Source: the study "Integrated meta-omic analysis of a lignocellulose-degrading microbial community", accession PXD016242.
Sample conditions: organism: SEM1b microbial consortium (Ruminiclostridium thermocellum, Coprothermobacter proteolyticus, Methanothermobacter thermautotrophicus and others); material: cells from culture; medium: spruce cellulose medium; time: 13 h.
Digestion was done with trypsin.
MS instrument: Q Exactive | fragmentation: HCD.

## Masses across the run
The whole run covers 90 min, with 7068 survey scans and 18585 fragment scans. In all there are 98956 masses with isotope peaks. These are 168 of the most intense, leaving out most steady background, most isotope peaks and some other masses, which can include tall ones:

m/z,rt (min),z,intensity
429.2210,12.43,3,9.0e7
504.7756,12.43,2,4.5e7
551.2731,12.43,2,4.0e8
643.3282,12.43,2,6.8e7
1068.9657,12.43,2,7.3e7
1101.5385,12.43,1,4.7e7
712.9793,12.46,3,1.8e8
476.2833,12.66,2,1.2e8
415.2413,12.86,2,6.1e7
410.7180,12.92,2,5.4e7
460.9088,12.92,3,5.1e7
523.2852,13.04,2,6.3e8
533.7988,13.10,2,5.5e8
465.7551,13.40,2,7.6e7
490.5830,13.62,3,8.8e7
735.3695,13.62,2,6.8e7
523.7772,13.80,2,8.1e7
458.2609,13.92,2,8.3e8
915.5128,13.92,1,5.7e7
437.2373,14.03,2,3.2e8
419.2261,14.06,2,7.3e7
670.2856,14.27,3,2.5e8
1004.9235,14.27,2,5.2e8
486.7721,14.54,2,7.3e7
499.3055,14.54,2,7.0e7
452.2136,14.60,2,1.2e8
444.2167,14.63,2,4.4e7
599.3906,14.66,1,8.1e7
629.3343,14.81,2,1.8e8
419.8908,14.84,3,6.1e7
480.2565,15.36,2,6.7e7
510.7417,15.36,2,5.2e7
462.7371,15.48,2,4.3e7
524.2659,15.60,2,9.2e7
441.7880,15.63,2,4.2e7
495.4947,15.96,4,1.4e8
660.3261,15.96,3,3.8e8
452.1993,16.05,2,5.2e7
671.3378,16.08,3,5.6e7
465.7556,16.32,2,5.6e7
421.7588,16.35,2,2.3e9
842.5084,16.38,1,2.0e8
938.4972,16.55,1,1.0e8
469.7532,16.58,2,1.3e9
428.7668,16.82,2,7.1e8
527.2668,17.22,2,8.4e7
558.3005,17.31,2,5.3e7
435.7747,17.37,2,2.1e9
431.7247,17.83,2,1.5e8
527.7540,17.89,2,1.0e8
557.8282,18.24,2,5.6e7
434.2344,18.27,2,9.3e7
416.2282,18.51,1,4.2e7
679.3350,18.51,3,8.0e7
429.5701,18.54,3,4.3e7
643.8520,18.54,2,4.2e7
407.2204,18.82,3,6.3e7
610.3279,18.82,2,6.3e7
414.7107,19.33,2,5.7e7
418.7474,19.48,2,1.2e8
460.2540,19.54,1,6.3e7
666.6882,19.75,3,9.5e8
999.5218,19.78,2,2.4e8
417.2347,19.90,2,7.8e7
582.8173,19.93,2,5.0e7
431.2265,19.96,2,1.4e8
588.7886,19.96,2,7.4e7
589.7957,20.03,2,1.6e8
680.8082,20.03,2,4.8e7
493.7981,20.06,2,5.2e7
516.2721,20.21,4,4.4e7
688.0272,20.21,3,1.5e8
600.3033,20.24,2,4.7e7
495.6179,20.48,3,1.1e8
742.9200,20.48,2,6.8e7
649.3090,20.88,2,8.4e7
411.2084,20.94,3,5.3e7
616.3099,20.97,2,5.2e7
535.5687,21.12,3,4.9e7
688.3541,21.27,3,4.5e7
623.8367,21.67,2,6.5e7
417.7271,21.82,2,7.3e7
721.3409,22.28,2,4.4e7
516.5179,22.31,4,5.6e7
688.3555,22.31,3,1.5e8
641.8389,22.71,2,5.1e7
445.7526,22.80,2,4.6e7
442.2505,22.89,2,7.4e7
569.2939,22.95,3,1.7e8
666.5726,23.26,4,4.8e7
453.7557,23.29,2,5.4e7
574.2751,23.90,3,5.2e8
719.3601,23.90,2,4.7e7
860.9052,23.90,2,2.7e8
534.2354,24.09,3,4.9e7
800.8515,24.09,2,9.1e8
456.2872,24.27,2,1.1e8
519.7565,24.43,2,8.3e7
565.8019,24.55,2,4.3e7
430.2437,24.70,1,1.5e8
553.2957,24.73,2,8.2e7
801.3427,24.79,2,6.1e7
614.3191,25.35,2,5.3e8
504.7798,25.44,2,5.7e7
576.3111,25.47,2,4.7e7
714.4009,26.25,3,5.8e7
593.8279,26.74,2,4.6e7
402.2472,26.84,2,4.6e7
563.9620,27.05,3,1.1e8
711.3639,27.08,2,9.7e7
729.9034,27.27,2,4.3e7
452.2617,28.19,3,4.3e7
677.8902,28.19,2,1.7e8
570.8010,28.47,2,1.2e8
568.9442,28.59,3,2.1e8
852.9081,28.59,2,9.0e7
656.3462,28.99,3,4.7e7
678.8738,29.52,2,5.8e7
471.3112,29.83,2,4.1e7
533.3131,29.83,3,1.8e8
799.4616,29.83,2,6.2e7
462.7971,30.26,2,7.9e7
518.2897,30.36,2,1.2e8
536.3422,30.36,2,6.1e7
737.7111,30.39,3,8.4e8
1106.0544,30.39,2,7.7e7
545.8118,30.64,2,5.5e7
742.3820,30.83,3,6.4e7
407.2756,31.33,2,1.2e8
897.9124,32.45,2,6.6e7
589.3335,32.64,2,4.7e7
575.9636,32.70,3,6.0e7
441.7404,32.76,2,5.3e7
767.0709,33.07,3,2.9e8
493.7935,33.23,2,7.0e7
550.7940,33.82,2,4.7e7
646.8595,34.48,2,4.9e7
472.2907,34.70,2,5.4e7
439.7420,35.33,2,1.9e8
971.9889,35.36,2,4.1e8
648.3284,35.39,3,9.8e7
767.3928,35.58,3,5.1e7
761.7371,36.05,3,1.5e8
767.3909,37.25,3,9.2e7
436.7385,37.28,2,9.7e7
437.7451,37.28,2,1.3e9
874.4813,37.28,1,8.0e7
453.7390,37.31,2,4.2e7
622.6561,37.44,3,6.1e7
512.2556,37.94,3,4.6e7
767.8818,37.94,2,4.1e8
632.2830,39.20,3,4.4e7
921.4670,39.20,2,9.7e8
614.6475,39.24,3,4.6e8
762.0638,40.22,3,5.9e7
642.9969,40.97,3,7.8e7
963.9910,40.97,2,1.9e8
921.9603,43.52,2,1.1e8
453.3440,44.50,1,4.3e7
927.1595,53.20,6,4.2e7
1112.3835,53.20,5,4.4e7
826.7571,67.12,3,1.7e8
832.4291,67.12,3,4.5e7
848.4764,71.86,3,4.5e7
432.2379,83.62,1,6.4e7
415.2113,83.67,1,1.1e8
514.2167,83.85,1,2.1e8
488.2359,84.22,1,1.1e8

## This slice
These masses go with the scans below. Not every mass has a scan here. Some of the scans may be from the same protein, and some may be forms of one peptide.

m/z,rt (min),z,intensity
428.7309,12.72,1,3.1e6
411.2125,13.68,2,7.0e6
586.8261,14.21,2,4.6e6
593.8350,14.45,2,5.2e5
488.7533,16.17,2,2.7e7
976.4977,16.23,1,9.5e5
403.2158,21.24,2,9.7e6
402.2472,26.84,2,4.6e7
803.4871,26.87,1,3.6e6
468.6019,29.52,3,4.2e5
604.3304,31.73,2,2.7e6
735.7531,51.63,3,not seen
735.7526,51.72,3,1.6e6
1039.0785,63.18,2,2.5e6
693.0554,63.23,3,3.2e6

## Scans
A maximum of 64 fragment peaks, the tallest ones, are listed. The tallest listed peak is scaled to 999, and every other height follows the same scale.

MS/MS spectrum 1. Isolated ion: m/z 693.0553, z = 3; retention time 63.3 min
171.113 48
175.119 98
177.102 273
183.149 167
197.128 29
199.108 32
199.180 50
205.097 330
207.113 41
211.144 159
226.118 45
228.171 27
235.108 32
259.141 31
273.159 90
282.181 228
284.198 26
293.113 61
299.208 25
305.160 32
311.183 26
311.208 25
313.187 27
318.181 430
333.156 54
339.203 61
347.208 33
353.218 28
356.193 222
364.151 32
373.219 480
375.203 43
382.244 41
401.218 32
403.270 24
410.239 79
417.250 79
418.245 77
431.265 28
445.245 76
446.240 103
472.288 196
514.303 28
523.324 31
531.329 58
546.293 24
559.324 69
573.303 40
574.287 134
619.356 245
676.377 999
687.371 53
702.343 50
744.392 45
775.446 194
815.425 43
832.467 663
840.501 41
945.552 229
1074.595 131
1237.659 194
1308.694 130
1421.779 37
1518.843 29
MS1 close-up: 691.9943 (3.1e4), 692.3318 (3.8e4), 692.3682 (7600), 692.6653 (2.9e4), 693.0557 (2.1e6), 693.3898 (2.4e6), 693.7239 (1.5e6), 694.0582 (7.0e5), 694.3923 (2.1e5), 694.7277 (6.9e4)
Fragment ions:
- 175.119: y1
- 775.446: y7
- 832.467: y8
- 945.552: y9
- 1074.595: y10
- 1237.659: y11
- 1308.694: y12
- 1421.779: y13
- 1518.843: y14
- 205.097: b2
- 318.181: b3
- 431.265: b4
- 559.324: b6
- 840.501: b9
- 177.102: a2
- 403.270: a4
- 531.329: a6
- 226.118: internal GAP
- 282.181: internal API
- 284.198: internal IIG
- 333.156: internal GAGF
- 339.203: internal IGAP
- 353.218: internal APIA
- 364.151: internal AYE
- 375.203: internal AGFV
- 445.245: internal PIAY
- 574.287: internal PIAYE
- 687.371: internal PIAYEL
Sequences that fit:
#1 GFIIGAPIAYELGAGFVP[Oxidation]IR: more likely than not
Protein: Adenine phosphoribosyltransferase (apt, F4LVK1, Tepidanaerobacter acetatoxydans), if the peptide is right

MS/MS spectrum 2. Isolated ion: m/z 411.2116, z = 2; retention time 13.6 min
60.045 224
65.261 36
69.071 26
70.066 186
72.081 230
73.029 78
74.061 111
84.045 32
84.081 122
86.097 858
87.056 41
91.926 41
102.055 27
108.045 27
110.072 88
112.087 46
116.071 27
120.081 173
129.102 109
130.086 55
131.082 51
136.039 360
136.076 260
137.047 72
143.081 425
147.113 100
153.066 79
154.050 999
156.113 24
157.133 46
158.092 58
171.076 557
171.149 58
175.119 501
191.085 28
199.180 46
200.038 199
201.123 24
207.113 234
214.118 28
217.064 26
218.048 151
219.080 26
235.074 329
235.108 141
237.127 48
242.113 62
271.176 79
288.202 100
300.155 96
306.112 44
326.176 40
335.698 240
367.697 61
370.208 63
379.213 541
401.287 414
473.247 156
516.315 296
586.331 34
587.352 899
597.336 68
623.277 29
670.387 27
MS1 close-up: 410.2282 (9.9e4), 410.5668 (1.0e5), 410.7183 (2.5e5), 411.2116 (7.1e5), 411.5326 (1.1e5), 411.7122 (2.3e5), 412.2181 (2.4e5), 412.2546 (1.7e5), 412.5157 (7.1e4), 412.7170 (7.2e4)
Fragment ions: no assignments
Sequences that fit: no reliable match

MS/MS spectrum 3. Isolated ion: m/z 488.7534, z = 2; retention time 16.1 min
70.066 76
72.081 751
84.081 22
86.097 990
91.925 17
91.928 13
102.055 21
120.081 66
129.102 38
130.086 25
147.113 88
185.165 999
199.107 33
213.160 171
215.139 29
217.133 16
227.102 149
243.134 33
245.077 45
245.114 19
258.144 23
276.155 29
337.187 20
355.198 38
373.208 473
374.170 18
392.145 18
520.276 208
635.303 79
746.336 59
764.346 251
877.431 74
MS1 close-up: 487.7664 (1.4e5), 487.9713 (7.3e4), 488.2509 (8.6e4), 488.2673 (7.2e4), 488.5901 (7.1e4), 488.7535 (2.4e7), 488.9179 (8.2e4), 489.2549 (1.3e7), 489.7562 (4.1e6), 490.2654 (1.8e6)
Fragment ions:
- 147.113: y1
- 276.155: y2
- 373.208: y3
- 520.276: y4
- 635.303: y5
- 764.346: y6
- 877.431: y7
- 213.160: b2
- 129.102: y1-H2O
- 130.086: y1-NH3
- 258.144: y2-H2O
- 355.198: y3-H2O
- 746.336: y6-H2O
- 185.165: a2
- 199.107: internal PQ[Deamidated]-CO
- 215.139: internal IE-CO
- 227.102: internal PQ[Deamidated]
- 243.134: internal IE
- 245.077: internal ED
- 374.170: internal FPQ[Deamidated]
- 392.145: internal EDF
- 70.066: imm P
- 72.081: imm V
- 84.081: imm K-NH3
- 86.097: imm L/I
- 102.055: imm E
- 120.081: imm F
Sequences that fit:
#1 VIEDFPQ[Deamidated]K: almost certain
Protein: Adenine phosphoribosyltransferase (apt, F4LVK1, Tepidanaerobacter acetatoxydans)

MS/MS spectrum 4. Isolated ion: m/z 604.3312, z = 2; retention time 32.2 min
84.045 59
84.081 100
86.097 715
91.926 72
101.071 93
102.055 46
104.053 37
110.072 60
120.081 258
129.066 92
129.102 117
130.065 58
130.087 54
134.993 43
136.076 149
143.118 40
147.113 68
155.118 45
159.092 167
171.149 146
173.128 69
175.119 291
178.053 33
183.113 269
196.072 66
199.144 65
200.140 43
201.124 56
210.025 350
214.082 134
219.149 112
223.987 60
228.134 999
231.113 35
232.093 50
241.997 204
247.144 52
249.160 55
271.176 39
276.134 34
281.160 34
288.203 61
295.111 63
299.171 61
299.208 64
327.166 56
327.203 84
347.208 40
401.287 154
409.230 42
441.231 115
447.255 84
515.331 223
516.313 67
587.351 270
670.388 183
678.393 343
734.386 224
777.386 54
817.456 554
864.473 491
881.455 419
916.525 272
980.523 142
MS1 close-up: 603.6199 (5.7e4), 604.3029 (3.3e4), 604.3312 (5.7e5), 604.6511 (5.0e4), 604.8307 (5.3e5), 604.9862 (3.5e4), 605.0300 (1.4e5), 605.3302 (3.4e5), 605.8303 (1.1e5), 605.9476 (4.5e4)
Fragment ions:
- 175.119: y1
- 288.203: y2
- 401.287: y3
- 516.313: y4
- 734.386: y6
- 881.455: y7
- 441.231: y7++
- 980.523: y8
- 129.066: b2
- 228.134: b3
- 327.203: b4
- 271.176: y2-NH3
- 101.071: a2
- 200.140: a3
- 299.208: a4
- 171.149: internal VV-CO
- 199.144: internal VV
- 219.149: internal VF-CO
- 247.144: internal VF
- 86.097: imm L/I
- 104.053: imm M
- 120.081: imm F
Sequences that fit:
#1 GAVVFMSDLIR: almost certain
Protein: Hypoxanthine phosphoribosyltransferase (hprT, F4LRC2, Tepidanaerobacter acetatoxydans)

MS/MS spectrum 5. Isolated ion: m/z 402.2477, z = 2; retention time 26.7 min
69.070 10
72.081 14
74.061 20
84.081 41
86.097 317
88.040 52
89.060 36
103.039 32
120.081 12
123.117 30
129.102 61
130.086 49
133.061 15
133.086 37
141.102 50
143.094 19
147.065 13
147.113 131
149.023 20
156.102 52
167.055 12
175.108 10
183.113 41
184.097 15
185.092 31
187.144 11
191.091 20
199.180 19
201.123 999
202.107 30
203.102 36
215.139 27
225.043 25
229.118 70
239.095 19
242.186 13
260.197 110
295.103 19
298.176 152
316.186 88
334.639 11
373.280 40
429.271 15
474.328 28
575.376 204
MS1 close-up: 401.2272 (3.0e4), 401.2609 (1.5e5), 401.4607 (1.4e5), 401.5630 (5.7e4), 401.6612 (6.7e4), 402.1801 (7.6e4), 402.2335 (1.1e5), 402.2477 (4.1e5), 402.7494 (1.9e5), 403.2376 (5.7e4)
Fragment ions:
- 147.113: y1
- 260.197: y2
- 373.280: y3
- 474.328: y4
- 575.376: y5
- 229.118: b2
- 129.102: y1-H2O
- 130.086: y1-NH3
- 242.186: y2-H2O
- 88.040: a1
- 201.123: a2
- 175.108: internal TT-CO
- 185.092: internal TT-H2O
- 187.144: internal IT-CO
- 203.102: internal TT
- 215.139: internal IT
- 298.176: internal ITT-H2O
- 316.186: internal ITT
- 429.271: internal ITTL
- 74.061: imm T
- 84.081: imm K-NH3
- 86.097: imm L/I
Sequences that fit:
#1 DITTLIK: highly likely
Protein: Adenine phosphoribosyltransferase (apt, F4LVK1, Tepidanaerobacter acetatoxydans)

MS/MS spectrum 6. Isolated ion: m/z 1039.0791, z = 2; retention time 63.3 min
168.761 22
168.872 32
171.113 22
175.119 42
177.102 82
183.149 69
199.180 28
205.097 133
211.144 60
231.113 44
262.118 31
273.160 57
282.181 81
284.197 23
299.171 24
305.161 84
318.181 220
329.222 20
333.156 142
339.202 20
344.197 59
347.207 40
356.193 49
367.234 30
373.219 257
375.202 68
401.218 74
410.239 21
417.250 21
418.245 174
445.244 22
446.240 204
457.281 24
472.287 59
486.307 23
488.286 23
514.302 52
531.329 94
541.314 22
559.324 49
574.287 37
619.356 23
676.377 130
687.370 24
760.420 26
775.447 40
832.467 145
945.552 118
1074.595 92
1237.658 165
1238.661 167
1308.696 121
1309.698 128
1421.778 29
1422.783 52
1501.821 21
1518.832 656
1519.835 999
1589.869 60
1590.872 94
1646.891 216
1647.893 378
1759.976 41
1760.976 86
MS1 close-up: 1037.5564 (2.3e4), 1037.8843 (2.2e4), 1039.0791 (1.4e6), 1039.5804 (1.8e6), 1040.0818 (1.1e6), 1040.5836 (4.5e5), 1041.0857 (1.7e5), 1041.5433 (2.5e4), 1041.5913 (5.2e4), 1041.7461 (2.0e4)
Fragment ions:
- 175.119: y1
- 775.447: y7
- 832.467: y8
- 945.552: y9
- 1074.595: y10
- 1237.658: y11
- 1308.696: y12
- 1421.778: y13
- 1518.832: y14
- 1589.869: y15
- 1646.891: y16
- 1759.976: y17
- 205.097: b2
- 318.181: b3
- 488.286: b5
- 559.324: b6
- 541.314: b6-H2O
- 177.102: a2
- 531.329: a6
- 282.181: internal API
- 284.197: internal IIG
- 299.171: internal LGAG
- 333.156: internal GAGF
- 339.202: internal IGAP
- 375.202: internal AGFV
- 445.244: internal PIAY
- 574.287: internal PIAYE
- 687.370: internal PIAYEL
- 1238.661: y11 13C
- 1309.698: y12 13C
- 1519.835: y14 13C
- 1590.872: y15 13C
- 1647.893: y16 13C
Sequences that fit:
#1 GFIIGAPIAYELGAGFVP[Oxidation]IR: more likely than not
Protein: Adenine phosphoribosyltransferase (apt, F4LVK1, Tepidanaerobacter acetatoxydans), if the peptide is right

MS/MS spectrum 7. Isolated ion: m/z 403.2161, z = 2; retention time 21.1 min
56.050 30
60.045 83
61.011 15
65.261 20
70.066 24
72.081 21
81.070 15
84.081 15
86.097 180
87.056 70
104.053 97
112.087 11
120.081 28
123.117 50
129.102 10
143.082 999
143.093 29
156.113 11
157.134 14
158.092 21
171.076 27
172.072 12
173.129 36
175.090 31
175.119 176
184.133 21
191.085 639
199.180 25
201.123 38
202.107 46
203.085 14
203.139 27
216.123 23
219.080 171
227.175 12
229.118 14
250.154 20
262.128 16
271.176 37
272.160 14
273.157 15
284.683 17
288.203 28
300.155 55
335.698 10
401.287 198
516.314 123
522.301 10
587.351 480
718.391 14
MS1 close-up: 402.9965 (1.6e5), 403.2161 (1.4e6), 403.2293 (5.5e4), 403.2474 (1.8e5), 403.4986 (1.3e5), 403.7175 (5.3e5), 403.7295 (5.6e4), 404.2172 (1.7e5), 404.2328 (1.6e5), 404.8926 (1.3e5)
Fragment ions: no assignments
Sequences that fit: unknown

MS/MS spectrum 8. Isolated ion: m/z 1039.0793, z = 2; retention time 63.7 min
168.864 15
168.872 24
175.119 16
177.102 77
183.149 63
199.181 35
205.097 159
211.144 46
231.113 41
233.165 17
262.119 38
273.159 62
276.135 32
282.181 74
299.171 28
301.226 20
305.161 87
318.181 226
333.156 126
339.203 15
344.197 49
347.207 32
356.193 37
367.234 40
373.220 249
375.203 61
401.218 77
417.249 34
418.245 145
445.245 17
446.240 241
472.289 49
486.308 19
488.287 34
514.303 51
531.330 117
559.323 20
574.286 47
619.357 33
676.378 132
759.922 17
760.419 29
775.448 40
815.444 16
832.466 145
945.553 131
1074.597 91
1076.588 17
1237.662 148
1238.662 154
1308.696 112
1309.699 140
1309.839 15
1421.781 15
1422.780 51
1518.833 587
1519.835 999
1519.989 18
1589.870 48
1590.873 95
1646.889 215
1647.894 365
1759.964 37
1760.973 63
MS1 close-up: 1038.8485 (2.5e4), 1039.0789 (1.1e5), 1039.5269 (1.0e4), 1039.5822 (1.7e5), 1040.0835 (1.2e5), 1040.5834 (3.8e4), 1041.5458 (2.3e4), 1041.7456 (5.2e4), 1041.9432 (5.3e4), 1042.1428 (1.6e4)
Fragment ions:
- 175.119: y1
- 775.448: y7
- 832.466: y8
- 945.553: y9
- 1074.597: y10
- 1237.662: y11
- 1308.696: y12
- 1421.781: y13
- 1518.833: y14
- 759.922: y14++
- 1589.870: y15
- 1646.889: y16
- 1759.964: y17
- 205.097: b2
- 318.181: b3
- 488.287: b5
- 559.323: b6
- 815.444: y8-NH3
- 177.102: a2
- 531.330: a6
- 276.135: internal AGF
- 282.181: internal API
- 299.171: internal LGAG
- 333.156: internal GAGF
- 339.203: internal IGAP
- 375.203: internal AGFV
- 445.245: internal PIAY
- 574.286: internal PIAYE
- 760.419: y14++ 13C
- 1238.662: y11 13C
- 1309.699: y12 13C
- 1519.835: y14 13C
- 1647.894: y16 13C
- 1760.973: y17 13C
Sequences that fit:
#1 GFIIGAPIAYELGAGFVP[Oxidation]IR: more likely than not
Protein: Adenine phosphoribosyltransferase (apt, F4LVK1, Tepidanaerobacter acetatoxydans), if the peptide is right

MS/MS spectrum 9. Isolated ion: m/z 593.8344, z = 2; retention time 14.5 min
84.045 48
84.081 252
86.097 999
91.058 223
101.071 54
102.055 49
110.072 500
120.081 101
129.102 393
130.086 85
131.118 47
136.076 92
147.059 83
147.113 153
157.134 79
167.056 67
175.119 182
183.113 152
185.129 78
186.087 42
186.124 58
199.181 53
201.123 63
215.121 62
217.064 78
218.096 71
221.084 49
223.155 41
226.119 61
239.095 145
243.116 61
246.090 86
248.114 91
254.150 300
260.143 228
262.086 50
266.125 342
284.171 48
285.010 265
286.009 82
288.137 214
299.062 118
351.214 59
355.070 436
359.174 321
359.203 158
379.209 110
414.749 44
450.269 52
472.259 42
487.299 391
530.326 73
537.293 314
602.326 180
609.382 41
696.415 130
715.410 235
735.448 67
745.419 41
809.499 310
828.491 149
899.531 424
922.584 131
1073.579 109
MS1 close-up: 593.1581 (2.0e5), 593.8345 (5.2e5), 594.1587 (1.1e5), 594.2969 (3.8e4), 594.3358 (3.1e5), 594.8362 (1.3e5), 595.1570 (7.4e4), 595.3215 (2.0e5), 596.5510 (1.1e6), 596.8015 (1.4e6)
Fragment ions:
- 175.119: y1
- 359.203: y3
- 487.299: y4
- 602.326: y5
- 715.410: y6
- 828.491: y7
- 414.749: y7++
- 899.531: y8
- 450.269: y8++
- 1073.579: y9
- 537.293: y9++
- 288.137: b2
- 359.174: b3
- 472.259: b4
- 260.143: a2
- 157.134: internal AL-CO
- 185.129: internal AL
- 218.096: internal C[Propionamide]A-CO
- 246.090: internal C[Propionamide]A
- 84.081: imm K-NH3
- 86.097: imm L/I
Sequences that fit:
#1 IC[Propionamide]ALLDKPSR: highly likely
Protein: Hypoxanthine phosphoribosyltransferase (hprT, F4LRC2, Tepidanaerobacter acetatoxydans)

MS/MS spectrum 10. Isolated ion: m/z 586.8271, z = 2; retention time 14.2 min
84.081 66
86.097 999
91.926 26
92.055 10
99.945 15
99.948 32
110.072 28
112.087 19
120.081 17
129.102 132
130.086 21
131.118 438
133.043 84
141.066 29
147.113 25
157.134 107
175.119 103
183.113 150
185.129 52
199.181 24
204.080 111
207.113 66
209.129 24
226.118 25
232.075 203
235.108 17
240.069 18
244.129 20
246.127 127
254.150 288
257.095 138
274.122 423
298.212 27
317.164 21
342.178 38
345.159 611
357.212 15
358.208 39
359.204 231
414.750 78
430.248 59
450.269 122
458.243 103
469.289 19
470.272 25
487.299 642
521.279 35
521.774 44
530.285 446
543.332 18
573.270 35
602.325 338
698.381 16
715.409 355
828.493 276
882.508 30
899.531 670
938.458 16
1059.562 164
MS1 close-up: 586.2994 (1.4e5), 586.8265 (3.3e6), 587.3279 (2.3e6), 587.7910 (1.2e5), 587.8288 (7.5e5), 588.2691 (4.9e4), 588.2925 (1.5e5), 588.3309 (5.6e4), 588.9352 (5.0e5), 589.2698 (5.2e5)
Relative to scan 9, the neutral mass is about 14.01 Da lighter. The peaks in common include that scan's y3, y4, y5, y6, y7, y7++, y8 and y8++. Shifted by that mass, divided by the ion's charge: scan 9's b2 to 274.122, b3 to 345.159, b4 to 458.243, y9 to 1059.562, y9++ to 530.285.
Fragment ions:
- 175.119: y1
- 359.204: y3
- 487.299: y4
- 602.325: y5
- 715.409: y6
- 358.208: y6++
- 828.493: y7
- 414.750: y7++
- 899.531: y8
- 450.269: y8++
- 1059.562: y9
- 530.285: y9++
- 274.122: b2
- 345.159: b3
- 458.243: b4
- 342.178: y3-NH3
- 469.289: y4-H2O
- 470.272: y4-NH3
- 698.381: y6-NH3
- 882.508: y8-NH3
- 521.279: y9-H2O++
- 521.774: y9-NH3++
- 246.127: a2
- 317.164: a3
- 430.248: a4
- 157.134: internal AL-CO
- 185.129: internal AL
- 204.080: internal C[Carbamidomethyl]A-CO
- 232.075: internal C[Carbamidomethyl]A
- 244.129: internal DK
- 298.212: internal ALL
- 357.212: internal LDK
- 84.081: imm K-NH3
- 86.097: imm L/I
- 112.087: imm R-NH3
- 133.043: imm C(cam)
Sequences that fit:
#1 IC[Carbamidomethyl]ALLDKPSR: almost certain
Protein: Hypoxanthine phosphoribosyltransferase (hprT, F4LRC2, Tepidanaerobacter acetatoxydans)

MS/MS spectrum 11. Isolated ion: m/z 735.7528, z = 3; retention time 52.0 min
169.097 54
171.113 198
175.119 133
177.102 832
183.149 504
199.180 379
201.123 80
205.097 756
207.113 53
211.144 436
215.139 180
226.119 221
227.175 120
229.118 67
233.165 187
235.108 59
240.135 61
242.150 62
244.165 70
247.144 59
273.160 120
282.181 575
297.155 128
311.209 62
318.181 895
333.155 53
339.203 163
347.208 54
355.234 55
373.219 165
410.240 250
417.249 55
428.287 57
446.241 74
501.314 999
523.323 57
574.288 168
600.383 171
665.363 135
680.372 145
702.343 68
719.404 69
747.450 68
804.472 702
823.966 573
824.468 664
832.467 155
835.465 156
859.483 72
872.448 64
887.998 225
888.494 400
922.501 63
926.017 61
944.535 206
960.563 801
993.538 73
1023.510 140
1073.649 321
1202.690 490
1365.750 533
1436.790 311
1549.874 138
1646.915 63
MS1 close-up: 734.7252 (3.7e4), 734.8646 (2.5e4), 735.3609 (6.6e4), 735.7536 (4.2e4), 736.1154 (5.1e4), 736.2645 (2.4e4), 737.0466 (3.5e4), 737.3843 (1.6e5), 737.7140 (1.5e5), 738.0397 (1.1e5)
Fragment ions:
- 960.563: y9
- 1073.649: y10
- 1202.690: y11
- 1365.750: y12
- 1436.790: y13
- 1549.874: y14
- 1646.915: y15
- 823.966: y15++
- 859.483: y16++
- 887.998: y17++
- 944.535: y18++
- 205.097: b2
- 318.181: b3
- 177.102: a2
- 169.097: internal AP
- 171.113: internal IG
- 183.149: internal PI-CO
- 199.180: internal II-CO
- 207.113: internal AY-CO
- 211.144: internal PI
- 226.119: internal GAP
- 227.175: internal II
- 235.108: internal AY
- 242.150: internal IGA
- 247.144: internal FV
- 282.181: internal API
- 333.155: internal GAGF
- 339.203: internal IGAP
- 355.234: internal IIGA
- 574.288: internal PIAYE
- 824.468: y15++ 13C
- 888.494: y17++ 13C
Sequences that fit:
#1 GFIIGAPIAYELGAGFVP[Oxidation]IRK: more likely than not
Protein: Adenine phosphoribosyltransferase (apt, F4LVK1, Tepidanaerobacter acetatoxydans), if the peptide is right

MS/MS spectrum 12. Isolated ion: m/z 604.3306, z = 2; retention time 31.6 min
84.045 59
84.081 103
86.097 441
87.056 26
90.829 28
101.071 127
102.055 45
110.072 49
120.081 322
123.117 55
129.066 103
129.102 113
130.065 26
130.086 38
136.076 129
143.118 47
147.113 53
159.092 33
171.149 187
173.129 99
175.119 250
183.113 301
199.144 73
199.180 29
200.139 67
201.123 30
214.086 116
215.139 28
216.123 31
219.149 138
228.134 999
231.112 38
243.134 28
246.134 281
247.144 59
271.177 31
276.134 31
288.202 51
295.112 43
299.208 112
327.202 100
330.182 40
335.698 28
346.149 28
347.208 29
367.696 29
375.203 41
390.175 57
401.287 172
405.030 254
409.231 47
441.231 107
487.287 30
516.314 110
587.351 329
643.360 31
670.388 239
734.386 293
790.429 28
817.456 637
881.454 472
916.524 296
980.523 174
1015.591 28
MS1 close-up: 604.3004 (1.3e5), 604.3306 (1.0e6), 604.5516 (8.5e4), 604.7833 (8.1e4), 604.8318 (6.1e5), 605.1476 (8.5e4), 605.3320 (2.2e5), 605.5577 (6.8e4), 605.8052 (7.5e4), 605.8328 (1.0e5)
Same precursor as scan 4. The peaks in common include that scan's y1, y2, y3, y4, y6, y7, y7++ and y8.
Fragment ions:
- 175.119: y1
- 288.202: y2
- 401.287: y3
- 516.314: y4
- 734.386: y6
- 367.696: y6++
- 881.454: y7
- 441.231: y7++
- 980.523: y8
- 129.066: b2
- 228.134: b3
- 327.202: b4
- 271.177: y2-NH3
- 101.071: a2
- 200.139: a3
- 299.208: a4
- 171.149: internal VV-CO
- 199.144: internal VV
- 219.149: internal VF-CO
- 247.144: internal VF
- 86.097: imm L/I
- 120.081: imm F
Sequences that fit:
#1 GAVVFMSDLIR: almost certain
Protein: Hypoxanthine phosphoribosyltransferase (hprT, F4LRC2, Tepidanaerobacter acetatoxydans)

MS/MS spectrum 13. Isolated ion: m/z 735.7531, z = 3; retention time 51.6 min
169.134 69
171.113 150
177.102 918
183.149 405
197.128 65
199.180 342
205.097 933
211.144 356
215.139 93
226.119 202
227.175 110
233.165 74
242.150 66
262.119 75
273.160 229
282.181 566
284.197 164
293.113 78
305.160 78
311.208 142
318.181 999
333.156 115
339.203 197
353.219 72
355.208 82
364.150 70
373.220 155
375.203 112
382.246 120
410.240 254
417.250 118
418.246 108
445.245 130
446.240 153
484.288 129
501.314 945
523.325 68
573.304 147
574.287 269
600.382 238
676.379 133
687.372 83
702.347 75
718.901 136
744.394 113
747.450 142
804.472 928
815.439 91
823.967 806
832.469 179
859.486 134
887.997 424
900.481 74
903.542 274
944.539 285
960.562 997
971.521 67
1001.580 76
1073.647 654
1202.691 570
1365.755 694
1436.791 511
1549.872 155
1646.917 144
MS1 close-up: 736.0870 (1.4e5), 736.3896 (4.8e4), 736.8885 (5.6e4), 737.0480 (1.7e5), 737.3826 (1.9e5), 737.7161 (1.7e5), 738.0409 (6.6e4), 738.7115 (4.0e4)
Fragment ions:
- 903.542: y8
- 960.562: y9
- 1073.647: y10
- 1202.691: y11
- 1365.755: y12
- 1436.791: y13
- 718.901: y13++
- 1549.872: y14
- 1646.917: y15
- 823.967: y15++
- 859.486: y16++
- 887.997: y17++
- 944.539: y18++
- 205.097: b2
- 318.181: b3
- 177.102: a2
- 171.113: internal IG
- 183.149: internal PI-CO
- 199.180: internal II-CO
- 211.144: internal PI
- 226.119: internal GAP
- 227.175: internal II
- 242.150: internal IGA
- 282.181: internal API
- 284.197: internal IIG
- 293.113: internal YE
- 333.156: internal GAGF
- 339.203: internal IGAP
- 353.219: internal APIA
- 364.150: internal AYE
- 375.203: internal AGFV
- 445.245: internal PIAY
- 574.287: internal PIAYE
- 687.372: internal PIAYEL
Sequences that fit:
#1 GFIIGAPIAYELGAGFVP[Oxidation]IRK: more likely than not
Protein: Adenine phosphoribosyltransferase (apt, F4LVK1, Tepidanaerobacter acetatoxydans), if the peptide is right

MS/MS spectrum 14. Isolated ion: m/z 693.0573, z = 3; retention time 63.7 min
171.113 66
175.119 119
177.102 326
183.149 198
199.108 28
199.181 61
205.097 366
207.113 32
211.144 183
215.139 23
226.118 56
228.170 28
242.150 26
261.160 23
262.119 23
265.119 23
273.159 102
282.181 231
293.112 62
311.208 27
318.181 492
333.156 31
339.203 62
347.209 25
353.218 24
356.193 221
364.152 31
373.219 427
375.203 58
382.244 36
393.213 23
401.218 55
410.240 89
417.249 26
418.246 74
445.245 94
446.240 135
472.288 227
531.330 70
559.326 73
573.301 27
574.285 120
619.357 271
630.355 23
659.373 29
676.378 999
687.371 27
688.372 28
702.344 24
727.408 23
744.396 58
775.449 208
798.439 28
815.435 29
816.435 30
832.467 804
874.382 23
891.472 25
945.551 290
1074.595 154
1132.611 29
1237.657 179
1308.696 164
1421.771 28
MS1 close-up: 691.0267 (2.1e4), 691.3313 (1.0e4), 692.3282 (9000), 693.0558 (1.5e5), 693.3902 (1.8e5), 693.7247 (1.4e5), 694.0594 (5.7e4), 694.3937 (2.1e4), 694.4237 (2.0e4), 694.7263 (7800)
Fragment ions:
- 175.119: y1
- 775.449: y7
- 832.467: y8
- 945.551: y9
- 1074.595: y10
- 1237.657: y11
- 1308.696: y12
- 1421.771: y13
- 205.097: b2
- 318.181: b3
- 559.326: b6
- 1132.611: b11
- 242.150: y4-NH3++
- 630.355: y5-NH3
- 815.435: y8-NH3
- 177.102: a2
- 531.330: a6
- 171.113: internal IG
- 183.149: internal PI-CO
- 211.144: internal PI
- 226.118: internal GAP
- 261.160: internal FI
- 265.119: internal YE-CO
- 282.181: internal API
- 293.112: internal YE
- 333.156: internal GAGF
- 339.203: internal IGAP
- 353.218: internal APIA
- 364.152: internal AYE
- 375.203: internal AGFV
- 445.245: internal PIAY
- 574.285: internal PIAYE
- 687.371: internal PIAYEL
- 816.435: y8-NH3 13C
Sequences that fit:
#1 GFIIGAPIAYELGAGFVP[Oxidation]IR: more likely than not
Protein: Adenine phosphoribosyltransferase (apt, F4LVK1, Tepidanaerobacter acetatoxydans), if the peptide is right

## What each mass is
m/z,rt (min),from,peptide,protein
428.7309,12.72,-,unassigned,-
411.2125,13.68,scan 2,unassigned,-
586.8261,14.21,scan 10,IC[Carbamidomethyl]ALLDKPSR,hprT
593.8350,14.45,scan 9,IC[Propionamide]ALLDKPSR,hprT
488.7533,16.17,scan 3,VIEDFPQ[Deamidated]K,apt
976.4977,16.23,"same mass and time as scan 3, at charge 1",VIEDFPQ[Deamidated]K,apt
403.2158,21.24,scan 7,unassigned,-
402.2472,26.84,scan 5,DITTLIK,apt
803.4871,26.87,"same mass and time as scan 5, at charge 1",DITTLIK,apt
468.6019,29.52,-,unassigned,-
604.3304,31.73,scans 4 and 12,GAVVFMSDLIR,hprT
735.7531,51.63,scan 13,GFIIGAPIAYELGAGFVP[Oxidation]IRK (uncertain),"apt, if the peptide is right"
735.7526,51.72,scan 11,GFIIGAPIAYELGAGFVP[Oxidation]IRK (uncertain),"apt, if the peptide is right"
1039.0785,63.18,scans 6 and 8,GFIIGAPIAYELGAGFVP[Oxidation]IR (uncertain),"apt, if the peptide is right"
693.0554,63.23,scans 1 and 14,GFIIGAPIAYELGAGFVP[Oxidation]IR (uncertain),"apt, if the peptide is right"

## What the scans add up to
- Scans 3 and 5: 2 peptides of Adenine phosphoribosyltransferase (apt, F4LVK1, Tepidanaerobacter acetatoxydans). These scans cover residues 9-16 and 22-28 of its 170 residues. Scans 1, 6, 8, 11, 13 and 14 may belong here too.
- Scans 4, 9, 10 and 12: 2 peptides of Hypoxanthine phosphoribosyltransferase (hprT, F4LRC2, Tepidanaerobacter acetatoxydans). These scans cover residues 45-55 and 126-135 of its 181 residues.